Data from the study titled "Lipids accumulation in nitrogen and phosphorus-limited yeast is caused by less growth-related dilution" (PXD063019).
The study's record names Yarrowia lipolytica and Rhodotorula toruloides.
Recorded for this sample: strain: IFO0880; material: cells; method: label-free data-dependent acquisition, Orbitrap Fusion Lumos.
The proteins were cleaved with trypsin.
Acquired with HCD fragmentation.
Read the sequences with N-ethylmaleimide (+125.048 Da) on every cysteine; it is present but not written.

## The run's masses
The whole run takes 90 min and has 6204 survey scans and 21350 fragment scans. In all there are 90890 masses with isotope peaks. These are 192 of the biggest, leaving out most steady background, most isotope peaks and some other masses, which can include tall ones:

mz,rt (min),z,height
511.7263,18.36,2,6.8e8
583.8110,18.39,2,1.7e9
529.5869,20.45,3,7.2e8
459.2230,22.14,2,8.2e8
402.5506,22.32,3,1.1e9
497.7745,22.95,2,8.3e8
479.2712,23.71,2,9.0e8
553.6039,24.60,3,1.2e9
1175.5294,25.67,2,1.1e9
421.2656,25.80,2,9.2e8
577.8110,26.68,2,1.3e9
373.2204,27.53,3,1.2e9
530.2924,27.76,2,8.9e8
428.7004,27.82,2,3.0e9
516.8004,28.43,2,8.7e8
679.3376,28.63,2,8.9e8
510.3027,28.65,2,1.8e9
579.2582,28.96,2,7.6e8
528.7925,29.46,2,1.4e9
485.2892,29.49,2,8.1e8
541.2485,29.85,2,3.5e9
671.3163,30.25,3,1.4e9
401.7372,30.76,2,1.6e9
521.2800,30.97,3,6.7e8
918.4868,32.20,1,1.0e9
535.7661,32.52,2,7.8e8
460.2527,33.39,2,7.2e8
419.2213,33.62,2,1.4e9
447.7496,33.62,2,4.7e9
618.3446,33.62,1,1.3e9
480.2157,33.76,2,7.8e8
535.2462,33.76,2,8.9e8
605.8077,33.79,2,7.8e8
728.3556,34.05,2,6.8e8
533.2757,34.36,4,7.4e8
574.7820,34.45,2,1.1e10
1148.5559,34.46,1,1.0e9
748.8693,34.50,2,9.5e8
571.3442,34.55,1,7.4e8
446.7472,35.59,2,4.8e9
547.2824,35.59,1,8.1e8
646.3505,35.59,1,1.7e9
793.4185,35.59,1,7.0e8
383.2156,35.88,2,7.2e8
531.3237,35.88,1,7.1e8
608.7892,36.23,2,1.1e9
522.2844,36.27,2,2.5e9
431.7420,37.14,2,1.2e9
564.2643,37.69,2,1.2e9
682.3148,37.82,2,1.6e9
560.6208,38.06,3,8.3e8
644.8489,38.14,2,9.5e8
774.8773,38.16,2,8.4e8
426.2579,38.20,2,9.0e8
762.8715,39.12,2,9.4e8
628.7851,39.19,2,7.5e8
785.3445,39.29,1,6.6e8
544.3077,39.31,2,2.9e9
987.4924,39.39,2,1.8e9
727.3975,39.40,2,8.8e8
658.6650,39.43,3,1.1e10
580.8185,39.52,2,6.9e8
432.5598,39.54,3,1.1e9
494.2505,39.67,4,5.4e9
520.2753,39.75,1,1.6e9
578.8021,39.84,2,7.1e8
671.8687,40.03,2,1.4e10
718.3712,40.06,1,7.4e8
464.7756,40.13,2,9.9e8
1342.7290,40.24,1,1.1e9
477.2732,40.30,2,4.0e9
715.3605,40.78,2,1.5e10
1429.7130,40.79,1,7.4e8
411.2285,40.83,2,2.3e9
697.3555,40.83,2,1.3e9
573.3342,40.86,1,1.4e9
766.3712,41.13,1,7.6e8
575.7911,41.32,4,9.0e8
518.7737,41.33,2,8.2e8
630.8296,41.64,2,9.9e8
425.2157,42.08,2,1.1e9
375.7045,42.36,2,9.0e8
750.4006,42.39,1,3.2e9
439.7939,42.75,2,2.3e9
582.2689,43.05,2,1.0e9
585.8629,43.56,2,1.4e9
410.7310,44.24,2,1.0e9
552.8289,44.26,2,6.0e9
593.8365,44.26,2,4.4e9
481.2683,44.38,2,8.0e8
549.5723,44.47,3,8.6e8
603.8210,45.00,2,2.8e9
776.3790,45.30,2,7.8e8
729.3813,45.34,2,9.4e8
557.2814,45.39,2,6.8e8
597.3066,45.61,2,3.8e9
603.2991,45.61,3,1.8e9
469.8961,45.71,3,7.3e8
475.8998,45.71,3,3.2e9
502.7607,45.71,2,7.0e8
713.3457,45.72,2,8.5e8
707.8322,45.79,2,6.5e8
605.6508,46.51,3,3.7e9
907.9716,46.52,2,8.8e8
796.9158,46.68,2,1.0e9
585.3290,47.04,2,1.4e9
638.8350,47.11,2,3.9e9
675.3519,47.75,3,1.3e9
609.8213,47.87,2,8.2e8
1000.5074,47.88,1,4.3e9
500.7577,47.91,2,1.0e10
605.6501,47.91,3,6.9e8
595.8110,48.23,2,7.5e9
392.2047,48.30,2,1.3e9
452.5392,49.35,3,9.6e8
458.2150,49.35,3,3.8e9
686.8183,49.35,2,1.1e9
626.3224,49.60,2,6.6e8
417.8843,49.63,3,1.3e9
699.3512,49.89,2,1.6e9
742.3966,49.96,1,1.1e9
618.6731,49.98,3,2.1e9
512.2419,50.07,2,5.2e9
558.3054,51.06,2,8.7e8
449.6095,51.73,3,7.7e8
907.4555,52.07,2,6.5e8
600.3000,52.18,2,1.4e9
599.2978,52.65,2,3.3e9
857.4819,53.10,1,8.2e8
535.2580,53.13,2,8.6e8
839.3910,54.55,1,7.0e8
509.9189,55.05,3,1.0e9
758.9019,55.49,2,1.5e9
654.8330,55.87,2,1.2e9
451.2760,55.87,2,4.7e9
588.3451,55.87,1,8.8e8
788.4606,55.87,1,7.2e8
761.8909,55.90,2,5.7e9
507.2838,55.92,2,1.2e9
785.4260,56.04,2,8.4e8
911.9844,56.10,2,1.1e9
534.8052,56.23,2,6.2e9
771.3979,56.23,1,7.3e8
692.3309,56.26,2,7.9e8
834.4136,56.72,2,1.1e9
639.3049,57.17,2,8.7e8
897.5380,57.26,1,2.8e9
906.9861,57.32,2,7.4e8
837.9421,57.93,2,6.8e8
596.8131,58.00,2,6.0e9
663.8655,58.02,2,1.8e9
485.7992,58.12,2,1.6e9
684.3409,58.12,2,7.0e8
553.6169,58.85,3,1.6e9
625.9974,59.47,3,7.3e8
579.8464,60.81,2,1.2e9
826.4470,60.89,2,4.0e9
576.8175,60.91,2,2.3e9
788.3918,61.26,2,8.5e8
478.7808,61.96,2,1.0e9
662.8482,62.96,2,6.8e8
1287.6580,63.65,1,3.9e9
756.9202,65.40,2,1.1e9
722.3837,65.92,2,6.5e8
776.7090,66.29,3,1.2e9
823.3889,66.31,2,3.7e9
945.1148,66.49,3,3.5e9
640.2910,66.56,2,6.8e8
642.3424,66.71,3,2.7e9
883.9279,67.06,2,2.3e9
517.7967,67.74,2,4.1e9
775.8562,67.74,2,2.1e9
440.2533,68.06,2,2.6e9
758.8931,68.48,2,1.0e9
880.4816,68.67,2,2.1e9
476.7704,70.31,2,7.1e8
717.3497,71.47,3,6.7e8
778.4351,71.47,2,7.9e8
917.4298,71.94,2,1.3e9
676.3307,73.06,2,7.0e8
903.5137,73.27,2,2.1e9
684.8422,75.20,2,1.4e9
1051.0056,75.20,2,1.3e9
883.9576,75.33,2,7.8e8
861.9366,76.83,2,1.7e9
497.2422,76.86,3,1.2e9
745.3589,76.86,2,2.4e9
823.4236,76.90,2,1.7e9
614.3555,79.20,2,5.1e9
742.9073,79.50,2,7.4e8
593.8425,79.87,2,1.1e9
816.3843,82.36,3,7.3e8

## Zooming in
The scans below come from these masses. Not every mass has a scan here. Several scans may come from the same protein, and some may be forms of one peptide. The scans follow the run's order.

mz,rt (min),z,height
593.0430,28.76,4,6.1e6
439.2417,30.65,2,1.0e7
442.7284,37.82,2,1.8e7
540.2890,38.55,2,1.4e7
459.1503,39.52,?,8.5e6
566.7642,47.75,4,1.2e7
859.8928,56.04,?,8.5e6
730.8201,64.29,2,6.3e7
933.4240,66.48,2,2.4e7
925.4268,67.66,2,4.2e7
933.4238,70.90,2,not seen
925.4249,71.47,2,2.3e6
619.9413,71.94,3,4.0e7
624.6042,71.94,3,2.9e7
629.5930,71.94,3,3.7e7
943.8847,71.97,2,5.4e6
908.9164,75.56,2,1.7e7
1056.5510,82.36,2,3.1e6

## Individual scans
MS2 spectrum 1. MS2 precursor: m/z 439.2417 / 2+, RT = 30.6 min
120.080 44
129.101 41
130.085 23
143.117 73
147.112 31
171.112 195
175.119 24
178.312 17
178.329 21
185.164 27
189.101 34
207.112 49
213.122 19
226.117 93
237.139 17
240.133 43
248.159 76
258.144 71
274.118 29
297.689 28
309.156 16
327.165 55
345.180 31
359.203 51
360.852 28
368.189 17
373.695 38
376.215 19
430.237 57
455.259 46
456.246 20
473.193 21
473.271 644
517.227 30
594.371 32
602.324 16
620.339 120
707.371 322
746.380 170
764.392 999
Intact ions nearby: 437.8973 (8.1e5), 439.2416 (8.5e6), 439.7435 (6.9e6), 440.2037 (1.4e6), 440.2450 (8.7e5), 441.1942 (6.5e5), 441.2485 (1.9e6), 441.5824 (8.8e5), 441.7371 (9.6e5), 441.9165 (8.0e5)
Candidate: IGSFPQTK
Probability correct: 99%
Fragment annotation:
147.112  y1
248.159  y2
376.215  y3
473.271  y4
237.139  y4++
620.339  y5
707.371  y6
764.392  y7
171.112  b2
258.144  b3
129.101  y1-H2O
130.085  y1-NH3
455.259  y4-H2O
456.246  y4-NH3
602.324  y5-H2O
345.180  y6-H2O++
746.380  y7-H2O
373.695  y7-H2O++
240.133  b3-H2O
143.117  a2
430.237  p-H2O++
226.117  int PQ
309.156  int PQT-H2O
327.165  int PQT
120.080  immonium F

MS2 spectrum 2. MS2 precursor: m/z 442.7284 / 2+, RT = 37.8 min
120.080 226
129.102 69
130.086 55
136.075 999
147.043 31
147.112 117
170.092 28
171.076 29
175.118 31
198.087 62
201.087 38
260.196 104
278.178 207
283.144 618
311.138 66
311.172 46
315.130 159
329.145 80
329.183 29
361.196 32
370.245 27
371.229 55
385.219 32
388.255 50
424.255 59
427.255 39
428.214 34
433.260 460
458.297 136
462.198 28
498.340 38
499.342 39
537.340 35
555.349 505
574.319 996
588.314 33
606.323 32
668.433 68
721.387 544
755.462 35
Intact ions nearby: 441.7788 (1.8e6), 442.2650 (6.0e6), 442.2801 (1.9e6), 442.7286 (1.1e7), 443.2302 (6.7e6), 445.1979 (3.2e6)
Candidate: YFGEQLK
Probability correct: 98%
Fragment annotation:
147.112  y1
260.196  y2
388.255  y3
574.319  y5
721.387  y6
361.196  y6++
311.138  b2
129.102  y1-H2O
130.086  y1-NH3
370.245  y3-H2O
371.229  y3-NH3
283.144  a2
315.130  int GEQ
428.214  int GEQL
462.198  int FGEQ
120.080  immonium F
136.075  immonium Y

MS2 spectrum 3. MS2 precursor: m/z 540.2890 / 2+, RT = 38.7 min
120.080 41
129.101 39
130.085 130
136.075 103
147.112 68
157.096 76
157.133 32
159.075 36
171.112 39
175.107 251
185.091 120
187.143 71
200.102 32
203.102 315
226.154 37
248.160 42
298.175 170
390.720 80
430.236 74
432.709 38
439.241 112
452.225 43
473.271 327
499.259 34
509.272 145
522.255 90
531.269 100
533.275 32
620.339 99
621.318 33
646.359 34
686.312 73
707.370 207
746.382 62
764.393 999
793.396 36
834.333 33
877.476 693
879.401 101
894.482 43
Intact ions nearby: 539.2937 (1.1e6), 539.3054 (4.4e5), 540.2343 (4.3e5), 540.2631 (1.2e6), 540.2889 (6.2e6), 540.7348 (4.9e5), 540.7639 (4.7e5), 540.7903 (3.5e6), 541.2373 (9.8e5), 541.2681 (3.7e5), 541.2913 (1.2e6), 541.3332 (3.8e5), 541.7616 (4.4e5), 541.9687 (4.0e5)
Against scan 1, the neutral mass is about 202.09 Da heavier. Recurring here: that scan's y1, y2, y4, y5, y6 and y7.
Candidate: TTIGSFPQTK
Probability correct: 99%
Fragment annotation:
147.112  y1
248.160  y2
473.271  y4
620.339  y5
707.370  y6
764.393  y7
877.476  y8
439.241  y8++
203.102  b2
129.101  y1-H2O
130.085  y1-NH3
746.382  y7-H2O
430.236  y8-H2O++
185.091  b2-H2O
298.175  b3-H2O
175.107  a2
171.112  int IG
120.080  immonium F

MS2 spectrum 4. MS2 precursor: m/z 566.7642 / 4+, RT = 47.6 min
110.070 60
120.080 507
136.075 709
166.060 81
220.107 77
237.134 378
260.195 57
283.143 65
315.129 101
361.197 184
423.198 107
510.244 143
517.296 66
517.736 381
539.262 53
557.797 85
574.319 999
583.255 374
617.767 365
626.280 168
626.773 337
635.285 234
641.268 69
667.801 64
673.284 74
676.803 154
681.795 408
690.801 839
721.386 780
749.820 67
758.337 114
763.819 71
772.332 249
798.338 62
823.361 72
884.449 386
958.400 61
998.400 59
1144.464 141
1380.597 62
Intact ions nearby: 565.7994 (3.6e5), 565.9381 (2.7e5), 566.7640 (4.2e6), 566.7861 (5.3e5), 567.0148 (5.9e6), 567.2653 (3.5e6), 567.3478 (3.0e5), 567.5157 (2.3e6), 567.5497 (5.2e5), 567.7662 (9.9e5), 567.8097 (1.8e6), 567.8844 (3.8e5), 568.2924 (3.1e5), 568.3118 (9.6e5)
Against scan 2, the neutral mass is about 1379.59 Da heavier. Recurring here: that scan's y2, y5, y6 and y6++.
Candidate: VHGEPERNDMSQYFGEQLK
Probability correct: 99%
Fragment annotation:
260.195  y2
517.296  y4
574.319  y5
721.386  y6
361.197  y6++
884.449  y7
237.134  b2
423.198  b4
517.736  b9++
583.255  b10++
626.773  b11++
1380.597  b12
690.801  b12++
772.332  b13++
617.767  b11-H2O++
681.795  b12-H2O++
763.819  b13-NH3++
315.129  int GEQ
110.070  immonium H
120.080  immonium F
136.075  immonium Y

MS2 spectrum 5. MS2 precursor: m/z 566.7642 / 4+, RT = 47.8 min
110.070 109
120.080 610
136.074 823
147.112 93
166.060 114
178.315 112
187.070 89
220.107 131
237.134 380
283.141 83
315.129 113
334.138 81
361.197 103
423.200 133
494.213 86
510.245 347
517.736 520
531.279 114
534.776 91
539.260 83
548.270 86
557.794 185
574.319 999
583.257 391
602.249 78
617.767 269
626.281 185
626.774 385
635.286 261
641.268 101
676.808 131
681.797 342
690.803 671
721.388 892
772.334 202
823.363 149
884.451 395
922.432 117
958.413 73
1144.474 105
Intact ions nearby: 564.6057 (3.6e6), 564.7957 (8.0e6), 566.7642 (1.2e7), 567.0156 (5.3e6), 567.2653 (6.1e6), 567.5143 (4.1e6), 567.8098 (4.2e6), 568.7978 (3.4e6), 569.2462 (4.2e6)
Same precursor as scan 4 and at about the same time. The peaks in common include scan 4's b10++, b11++, b12++, b13++, y5, y6, y6++ and y7.
Candidate: VHGEPERNDMSQYFGEQLK
Probability correct: 99%
Fragment annotation:
147.112  y1
574.319  y5
721.388  y6
361.197  y6++
884.451  y7
539.260  y13+++
237.134  b2
423.200  b4
517.736  b9++
583.257  b10++
626.774  b11++
690.803  b12++
772.334  b13++
617.767  b11-H2O++
681.797  b12-H2O++
187.070  int GE
315.129  int GEQ
334.138  int FGE
110.070  immonium H
120.080  immonium F
136.074  immonium Y

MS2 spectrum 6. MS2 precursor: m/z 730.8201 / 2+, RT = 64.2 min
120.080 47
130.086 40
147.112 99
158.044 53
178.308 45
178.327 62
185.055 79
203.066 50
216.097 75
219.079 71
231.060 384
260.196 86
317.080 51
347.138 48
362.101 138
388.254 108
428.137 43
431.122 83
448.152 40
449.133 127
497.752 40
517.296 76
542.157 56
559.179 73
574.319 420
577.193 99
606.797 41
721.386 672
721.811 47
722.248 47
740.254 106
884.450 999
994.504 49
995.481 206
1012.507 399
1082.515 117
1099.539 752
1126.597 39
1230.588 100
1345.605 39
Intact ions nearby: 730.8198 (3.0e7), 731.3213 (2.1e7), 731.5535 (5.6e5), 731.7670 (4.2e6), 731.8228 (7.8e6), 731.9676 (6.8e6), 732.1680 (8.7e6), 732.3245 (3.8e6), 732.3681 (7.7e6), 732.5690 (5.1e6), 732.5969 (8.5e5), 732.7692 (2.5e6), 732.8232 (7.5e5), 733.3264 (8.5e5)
Against scan 2, this peptide measures about 576.18 Da heavier. The peaks in common include scan 2's y1, y2, y3, y5 and y6.
Candidate: N[+0.9840]DMSQYFGEQLK
Probability correct: 99%
Fragment annotation:
147.112  y1
260.196  y2
388.254  y3
517.296  y4
574.319  y5
721.386  y6
884.450  y7
1012.507  y8
1099.539  y9
1230.588  y10
1345.605  y11
231.060  b2
362.101  b3
449.133  b4
577.193  b5
740.254  b6
130.086  y1-NH3
994.504  y8-H2O
995.481  y8-NH3
497.752  y8-H2O++
1082.515  y9-NH3
431.122  b4-H2O
559.179  b5-H2O
722.248  b6-H2O
203.066  a2
721.811  p-H2O++
216.097  int SQ
219.079  int MS
347.138  int MSQ
120.080  immonium F

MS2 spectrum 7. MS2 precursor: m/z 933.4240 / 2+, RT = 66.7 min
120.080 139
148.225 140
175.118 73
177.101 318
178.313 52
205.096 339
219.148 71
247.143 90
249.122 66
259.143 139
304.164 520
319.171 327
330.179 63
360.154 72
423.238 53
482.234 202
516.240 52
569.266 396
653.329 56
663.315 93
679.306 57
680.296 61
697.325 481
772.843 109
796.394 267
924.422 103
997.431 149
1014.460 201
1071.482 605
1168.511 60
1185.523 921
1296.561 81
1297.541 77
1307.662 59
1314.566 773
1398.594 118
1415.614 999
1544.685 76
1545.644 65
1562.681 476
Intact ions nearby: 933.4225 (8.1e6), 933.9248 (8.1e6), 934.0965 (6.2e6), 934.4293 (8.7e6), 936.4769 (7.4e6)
Candidate: GFVFTENGW[+31.9898]VQSYGSR
Probability correct: 90%
Fragment annotation:
175.118  y1
319.171  y3
482.234  y4
569.266  y5
697.325  y6
796.394  y7
1014.460  y8
1071.482  y9
1185.523  y10
1314.566  y11
1415.614  y12
1562.681  y13
205.096  b2
304.164  b3
679.306  y6-H2O
680.296  y6-NH3
997.431  y8-NH3
1296.561  y11-H2O
1297.541  y11-NH3
1398.594  y12-NH3
1545.644  y13-NH3
772.843  y13-H2O++
663.315  b6-H2O
177.101  a2
924.422  p-H2O++
219.148  int FV-CO
247.143  int FV
249.122  int FT
120.080  immonium F

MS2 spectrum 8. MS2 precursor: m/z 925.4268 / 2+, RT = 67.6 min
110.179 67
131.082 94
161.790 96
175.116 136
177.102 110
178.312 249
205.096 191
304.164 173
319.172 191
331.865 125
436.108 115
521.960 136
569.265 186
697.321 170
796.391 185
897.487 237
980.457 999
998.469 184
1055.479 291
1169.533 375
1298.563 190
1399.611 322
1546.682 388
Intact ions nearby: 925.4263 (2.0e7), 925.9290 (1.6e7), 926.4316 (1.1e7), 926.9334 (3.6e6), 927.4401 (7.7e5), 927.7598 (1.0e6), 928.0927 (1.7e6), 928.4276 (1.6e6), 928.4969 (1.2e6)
Relative to scan 7, the neutral mass is about 15.99 Da lighter. Shared peaks include that scan's b2, b3, y1, y3, y5, y6 and y7. Moved by the same mass: that scan's y8 to 998.469, y9 to 1055.479, y10 to 1169.533, y11 to 1298.563, y12 to 1399.611.
Candidate: GFVFTENGW[+15.9949]VQSYGSR
Probability correct: 90%
Fragment annotation:
175.116  y1
319.172  y3
569.265  y5
697.321  y6
796.391  y7
998.469  y8
1055.479  y9
1169.533  y10
1298.563  y11
1399.611  y12
1546.682  y13
205.096  b2
304.164  b3
980.457  y8-H2O
177.102  a2

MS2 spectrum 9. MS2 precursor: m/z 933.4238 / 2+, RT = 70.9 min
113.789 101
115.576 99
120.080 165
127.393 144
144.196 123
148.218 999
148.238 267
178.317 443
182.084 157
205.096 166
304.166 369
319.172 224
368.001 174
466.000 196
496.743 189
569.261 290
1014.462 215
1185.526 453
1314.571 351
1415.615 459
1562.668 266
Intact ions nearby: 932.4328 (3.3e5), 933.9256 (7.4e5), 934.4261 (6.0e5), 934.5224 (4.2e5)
The same precursor as scan 7, but 4 min later. Shared peaks include that scan's b3, y3, y5, y8, y10, y11, y12 and y13.
Candidate: GFVFTENGW[+31.9898]VQSYGSR
Probability correct: 85%
Lower-ranked matches: other (15%)
Fragment annotation:
319.172  y3
569.261  y5
1014.462  y8
1185.526  y10
1314.571  y11
1415.615  y12
1562.668  y13
205.096  b2
304.166  b3
120.080  immonium F

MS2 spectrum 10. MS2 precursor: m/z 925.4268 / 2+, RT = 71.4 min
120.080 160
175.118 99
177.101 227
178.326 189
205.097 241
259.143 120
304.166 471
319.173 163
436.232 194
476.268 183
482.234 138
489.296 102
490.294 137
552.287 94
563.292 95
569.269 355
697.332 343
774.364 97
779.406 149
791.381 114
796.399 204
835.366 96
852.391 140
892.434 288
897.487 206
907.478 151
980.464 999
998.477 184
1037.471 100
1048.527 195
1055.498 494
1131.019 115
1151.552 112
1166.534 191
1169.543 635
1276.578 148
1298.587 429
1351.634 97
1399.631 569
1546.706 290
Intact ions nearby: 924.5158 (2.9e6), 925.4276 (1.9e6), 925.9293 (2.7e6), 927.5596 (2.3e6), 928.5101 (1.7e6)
The same precursor as scan 8, but 4 min later. Recurring here: that scan's y6, y7, y8, y9, y10, y11, y12 and y13.
Candidate: GFVFTENGW[+15.9949]VQSYGSR
Probability correct: 90%
Fragment annotation:
175.118  y1
319.173  y3
482.234  y4
569.269  y5
697.332  y6
796.399  y7
998.477  y8
1055.498  y9
1169.543  y10
1298.587  y11
1399.631  y12
1546.706  y13
205.097  b2
304.166  b3
552.287  b5
852.391  b8
980.464  y8-H2O
1037.471  y9-H2O
1151.552  y10-H2O
835.366  b8-NH3
177.101  a2
120.080  immonium F

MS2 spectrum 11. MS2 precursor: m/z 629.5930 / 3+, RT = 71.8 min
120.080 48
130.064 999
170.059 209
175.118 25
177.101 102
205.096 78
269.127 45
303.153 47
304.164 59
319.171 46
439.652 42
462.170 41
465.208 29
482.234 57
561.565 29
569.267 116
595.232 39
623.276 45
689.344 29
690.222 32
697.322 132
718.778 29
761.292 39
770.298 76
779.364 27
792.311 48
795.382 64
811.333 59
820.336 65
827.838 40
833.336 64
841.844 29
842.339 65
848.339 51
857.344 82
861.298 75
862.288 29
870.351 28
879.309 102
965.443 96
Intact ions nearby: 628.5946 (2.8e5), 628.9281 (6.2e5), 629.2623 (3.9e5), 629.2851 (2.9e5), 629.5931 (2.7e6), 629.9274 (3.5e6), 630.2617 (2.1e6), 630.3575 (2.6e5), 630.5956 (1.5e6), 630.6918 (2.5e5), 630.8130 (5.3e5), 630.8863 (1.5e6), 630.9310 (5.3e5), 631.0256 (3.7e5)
Compared with scan 7, this peptide measures about 20.92 Da heavier. Shared peaks include that scan's b2, b3, y1, y3, y4, y5 and y6.
Candidate: GFVFTENGWVQSYGSR plus an iron(III) ion in place of three protons (+52.911 Da), site not determined
Probability correct: 90%
Fragment annotation:
175.118  y1
319.171  y3
482.234  y4
569.267  y5
697.322  y6
718.778  y12++
792.311  y13++
841.844  y14++
561.565  y14+++
205.096  b2
304.164  b3
465.208  y4-NH3
779.364  y7-NH3
965.443  y8-NH3
833.336  y14-NH3++
177.101  a2
120.080  immonium F

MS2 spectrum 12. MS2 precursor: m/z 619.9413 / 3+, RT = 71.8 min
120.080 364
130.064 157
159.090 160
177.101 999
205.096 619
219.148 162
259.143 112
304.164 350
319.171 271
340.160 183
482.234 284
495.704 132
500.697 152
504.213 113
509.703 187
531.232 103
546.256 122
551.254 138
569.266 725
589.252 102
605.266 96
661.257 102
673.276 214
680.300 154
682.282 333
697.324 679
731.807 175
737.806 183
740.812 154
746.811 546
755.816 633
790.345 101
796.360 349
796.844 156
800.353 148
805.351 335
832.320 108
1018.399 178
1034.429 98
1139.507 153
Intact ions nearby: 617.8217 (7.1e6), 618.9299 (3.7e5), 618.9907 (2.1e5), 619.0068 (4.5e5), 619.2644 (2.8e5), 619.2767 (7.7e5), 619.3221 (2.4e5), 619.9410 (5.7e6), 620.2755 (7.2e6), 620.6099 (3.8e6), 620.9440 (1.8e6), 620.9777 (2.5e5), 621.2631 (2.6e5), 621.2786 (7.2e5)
Candidate: GFVFTENGWVQSYGSR, carrying an aluminium ion in place of three protons (+23.958 Da) at an undetermined site
Probability correct: 40%
Lower-ranked matches: other (60%)
Fragment annotation:
319.171  y3
482.234  y4
569.266  y5
697.324  y6
205.096  b2
304.164  b3
551.254  y5-H2O
680.300  y6-NH3
340.160  y6-H2O++
177.101  a2
120.080  immonium F
159.090  immonium W

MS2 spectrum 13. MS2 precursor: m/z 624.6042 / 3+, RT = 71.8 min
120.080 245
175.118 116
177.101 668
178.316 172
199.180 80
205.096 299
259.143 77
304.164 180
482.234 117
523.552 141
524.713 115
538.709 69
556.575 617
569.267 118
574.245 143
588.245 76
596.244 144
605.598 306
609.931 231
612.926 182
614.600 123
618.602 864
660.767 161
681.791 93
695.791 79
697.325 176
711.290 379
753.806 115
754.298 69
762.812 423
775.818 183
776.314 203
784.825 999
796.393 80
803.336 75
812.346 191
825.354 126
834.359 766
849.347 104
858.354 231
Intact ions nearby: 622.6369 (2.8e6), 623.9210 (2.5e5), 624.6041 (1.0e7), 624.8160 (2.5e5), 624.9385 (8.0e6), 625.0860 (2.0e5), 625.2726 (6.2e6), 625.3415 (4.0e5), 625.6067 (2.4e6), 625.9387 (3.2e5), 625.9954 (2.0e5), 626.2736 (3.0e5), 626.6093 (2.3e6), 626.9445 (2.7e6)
Relative to scan 7, this peptide measures about 5.96 Da heavier. Recurring here: that scan's b2, b3, y1, y4, y5, y6 and y7.
Candidate: GFVFTENGWVQSYGSR + a calcium ion in place of two protons (+37.947 Da) (site open)
Probability correct: 90%
Fragment annotation:
175.118  y1
482.234  y4
569.267  y5
697.325  y6
796.393  y7
660.767  y11++
711.290  y12++
784.825  y13++
523.552  y13+++
834.359  y14++
556.575  y14+++
605.598  y15+++
205.096  b2
304.164  b3
775.818  y13-H2O++
776.314  y13-NH3++
825.354  y14-H2O++
177.101  a2
618.602  p-H2O+++
120.080  immonium F

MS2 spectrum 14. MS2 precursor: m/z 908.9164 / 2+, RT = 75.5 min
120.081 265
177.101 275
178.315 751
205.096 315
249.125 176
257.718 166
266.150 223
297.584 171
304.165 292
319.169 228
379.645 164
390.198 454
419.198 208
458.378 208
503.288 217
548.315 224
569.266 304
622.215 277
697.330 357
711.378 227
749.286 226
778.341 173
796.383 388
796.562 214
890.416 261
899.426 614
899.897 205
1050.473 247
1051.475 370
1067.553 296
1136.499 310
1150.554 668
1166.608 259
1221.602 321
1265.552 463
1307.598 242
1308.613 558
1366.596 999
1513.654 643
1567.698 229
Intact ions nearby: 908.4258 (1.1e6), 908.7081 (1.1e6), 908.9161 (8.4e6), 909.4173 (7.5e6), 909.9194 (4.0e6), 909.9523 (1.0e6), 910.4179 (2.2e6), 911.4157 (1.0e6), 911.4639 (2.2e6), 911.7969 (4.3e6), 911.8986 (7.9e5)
Compared with scan 8, the neutral mass is about 33.02 Da lighter. Shared peaks include that scan's b2, b3, y3, y5, y6 and y7. Shifted by that mass: scan 8's y10 to 1136.499, y11 to 1265.552, y12 to 1366.596, y13 to 1513.654.
Candidate: GFVFTEN[-17.0265]GWVQSYGSR
Probability correct: 75%
Lower-ranked matches: other (25%)
Fragment annotation:
319.169  y3
569.266  y5
697.330  y6
796.383  y7
1136.499  y10
1265.552  y11
1366.596  y12
1513.654  y13
205.096  b2
304.165  b3
778.341  b7
177.101  a2
899.897  p-H2O++
120.081  immonium F

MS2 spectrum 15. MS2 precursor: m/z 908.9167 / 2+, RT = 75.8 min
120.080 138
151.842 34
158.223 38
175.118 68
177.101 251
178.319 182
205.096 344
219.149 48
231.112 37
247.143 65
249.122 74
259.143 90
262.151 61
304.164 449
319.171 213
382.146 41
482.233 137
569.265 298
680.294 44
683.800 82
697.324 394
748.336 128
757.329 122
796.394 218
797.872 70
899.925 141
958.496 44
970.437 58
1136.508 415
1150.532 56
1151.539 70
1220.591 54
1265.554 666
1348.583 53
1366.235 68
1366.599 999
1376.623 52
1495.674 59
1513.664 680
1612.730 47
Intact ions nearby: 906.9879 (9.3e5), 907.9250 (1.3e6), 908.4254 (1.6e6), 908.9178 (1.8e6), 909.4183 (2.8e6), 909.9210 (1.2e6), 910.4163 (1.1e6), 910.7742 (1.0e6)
Compared with scan 8, the neutral mass is about 33.02 Da lighter. Shared peaks include that scan's b2, b3, y1, y3, y5, y6 and y7. Moved by the same mass: that scan's y10 to 1136.508, y11 to 1265.554, y12 to 1366.599, y13 to 1513.664.
Candidate: GFVFTEN[-17.0265]GWVQSYGSR
Probability correct: 70%
Lower-ranked matches: other (30%)
Fragment annotation:
175.118  y1
262.151  y2
319.171  y3
482.233  y4
569.265  y5
697.324  y6
796.394  y7
1136.508  y10
1265.554  y11
1366.599  y12
683.800  y12++
1513.664  y13
757.329  y13++
1612.730  y14
205.096  b2
304.164  b3
680.294  y6-NH3
1348.583  y12-H2O
748.336  y13-H2O++
797.872  y14-H2O++
177.101  a2
219.149  int FV-CO
231.112  int FT-H2O
247.143  int FV
249.122  int FT
120.080  immonium F

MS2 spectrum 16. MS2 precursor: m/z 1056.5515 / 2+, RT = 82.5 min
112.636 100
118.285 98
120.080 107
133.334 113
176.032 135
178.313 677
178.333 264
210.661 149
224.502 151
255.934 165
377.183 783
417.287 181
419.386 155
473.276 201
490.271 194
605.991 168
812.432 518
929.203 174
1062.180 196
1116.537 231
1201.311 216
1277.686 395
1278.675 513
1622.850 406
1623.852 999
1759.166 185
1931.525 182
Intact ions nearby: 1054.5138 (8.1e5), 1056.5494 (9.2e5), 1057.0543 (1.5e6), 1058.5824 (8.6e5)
Candidate: VYNLPTFPTTTIGSFPQTK
Probability correct: 60%
Lower-ranked matches: other (40%)
Fragment annotation:
473.276  y4
1277.686  y12
1622.850  y15
377.183  b3
490.271  b4
120.080  immonium F

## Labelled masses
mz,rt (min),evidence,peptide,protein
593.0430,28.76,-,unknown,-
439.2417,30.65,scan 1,IGSFPQTK,5-methyltetrahydropteroyltriglutamate--homocysteine S-methyltransferase (A0A2T0A131)
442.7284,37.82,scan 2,YFGEQLK,5-methyltetrahydropteroyltriglutamate--homocysteine S-methyltransferase (A0A2T0A131)
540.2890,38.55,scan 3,TTIGSFPQTK,5-methyltetrahydropteroyltriglutamate--homocysteine S-methyltransferase (A0A2T0A131)
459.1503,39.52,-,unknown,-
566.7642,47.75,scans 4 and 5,VHGEPERNDMSQYFGEQLK,5-methyltetrahydropteroyltriglutamate--homocysteine S-methyltransferase (A0A2T0A131)
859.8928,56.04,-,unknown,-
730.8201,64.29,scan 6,N[+0.9840]DMSQYFGEQLK,5-methyltetrahydropteroyltriglutamate--homocysteine S-methyltransferase (A0A2T0A131)
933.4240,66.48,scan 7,GFVFTENGW[+31.9898]VQSYGSR,5-methyltetrahydropteroyltriglutamate--homocysteine S-methyltransferase (A0A2T0A131)
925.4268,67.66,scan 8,GFVFTENGW[+15.9949]VQSYGSR,5-methyltetrahydropteroyltriglutamate--homocysteine S-methyltransferase (A0A2T0A131)
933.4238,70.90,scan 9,GFVFTENGW[+31.9898]VQSYGSR,5-methyltetrahydropteroyltriglutamate--homocysteine S-methyltransferase (A0A2T0A131)
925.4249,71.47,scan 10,GFVFTENGW[+15.9949]VQSYGSR,5-methyltetrahydropteroyltriglutamate--homocysteine S-methyltransferase (A0A2T0A131)
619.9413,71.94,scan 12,GFVFTENGWVQSYGSR with an aluminium ion in place of three protons (+23.958 Da); the site is not settled (only a guess),"5-methyltetrahydropteroyltriglutamate--homocysteine S-methyltransferase (A0A2T0A131), if the peptide is right"
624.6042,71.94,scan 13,"GFVFTENGWVQSYGSR plus a calcium ion in place of two protons (+37.947 Da), site not determined",5-methyltetrahydropteroyltriglutamate--homocysteine S-methyltransferase (A0A2T0A131)
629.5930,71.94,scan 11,GFVFTENGWVQSYGSR with an iron(III) ion in place of three protons (+52.911 Da) (unlocalised),5-methyltetrahydropteroyltriglutamate--homocysteine S-methyltransferase (A0A2T0A131)
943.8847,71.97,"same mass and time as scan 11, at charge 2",GFVFTENGWVQSYGSR with an iron(III) ion in place of three protons (+52.911 Da); the site is not settled,5-methyltetrahydropteroyltriglutamate--homocysteine S-methyltransferase (A0A2T0A131)
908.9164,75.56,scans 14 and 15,GFVFTEN[-17.0265]GWVQSYGSR (uncertain),"5-methyltetrahydropteroyltriglutamate--homocysteine S-methyltransferase (A0A2T0A131), if the peptide is right"
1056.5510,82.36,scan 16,VYNLPTFPTTTIGSFPQTK (uncertain),"5-methyltetrahydropteroyltriglutamate--homocysteine S-methyltransferase (A0A2T0A131), if the peptide is right"

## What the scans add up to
- Scans 1, 2, 3, 4, 5, 6, 7, 8, 9, 10, 11 and 13: 6 peptides of 5-methyltetrahydropteroyltriglutamate--homocysteine S-methyltransferase (AAT19DRAFT_9825, A0A2T0A131). These scans cover residues 440-449 and 492-526 of its 767 residues. Scans 12, 14, 15 and 16 may belong here too.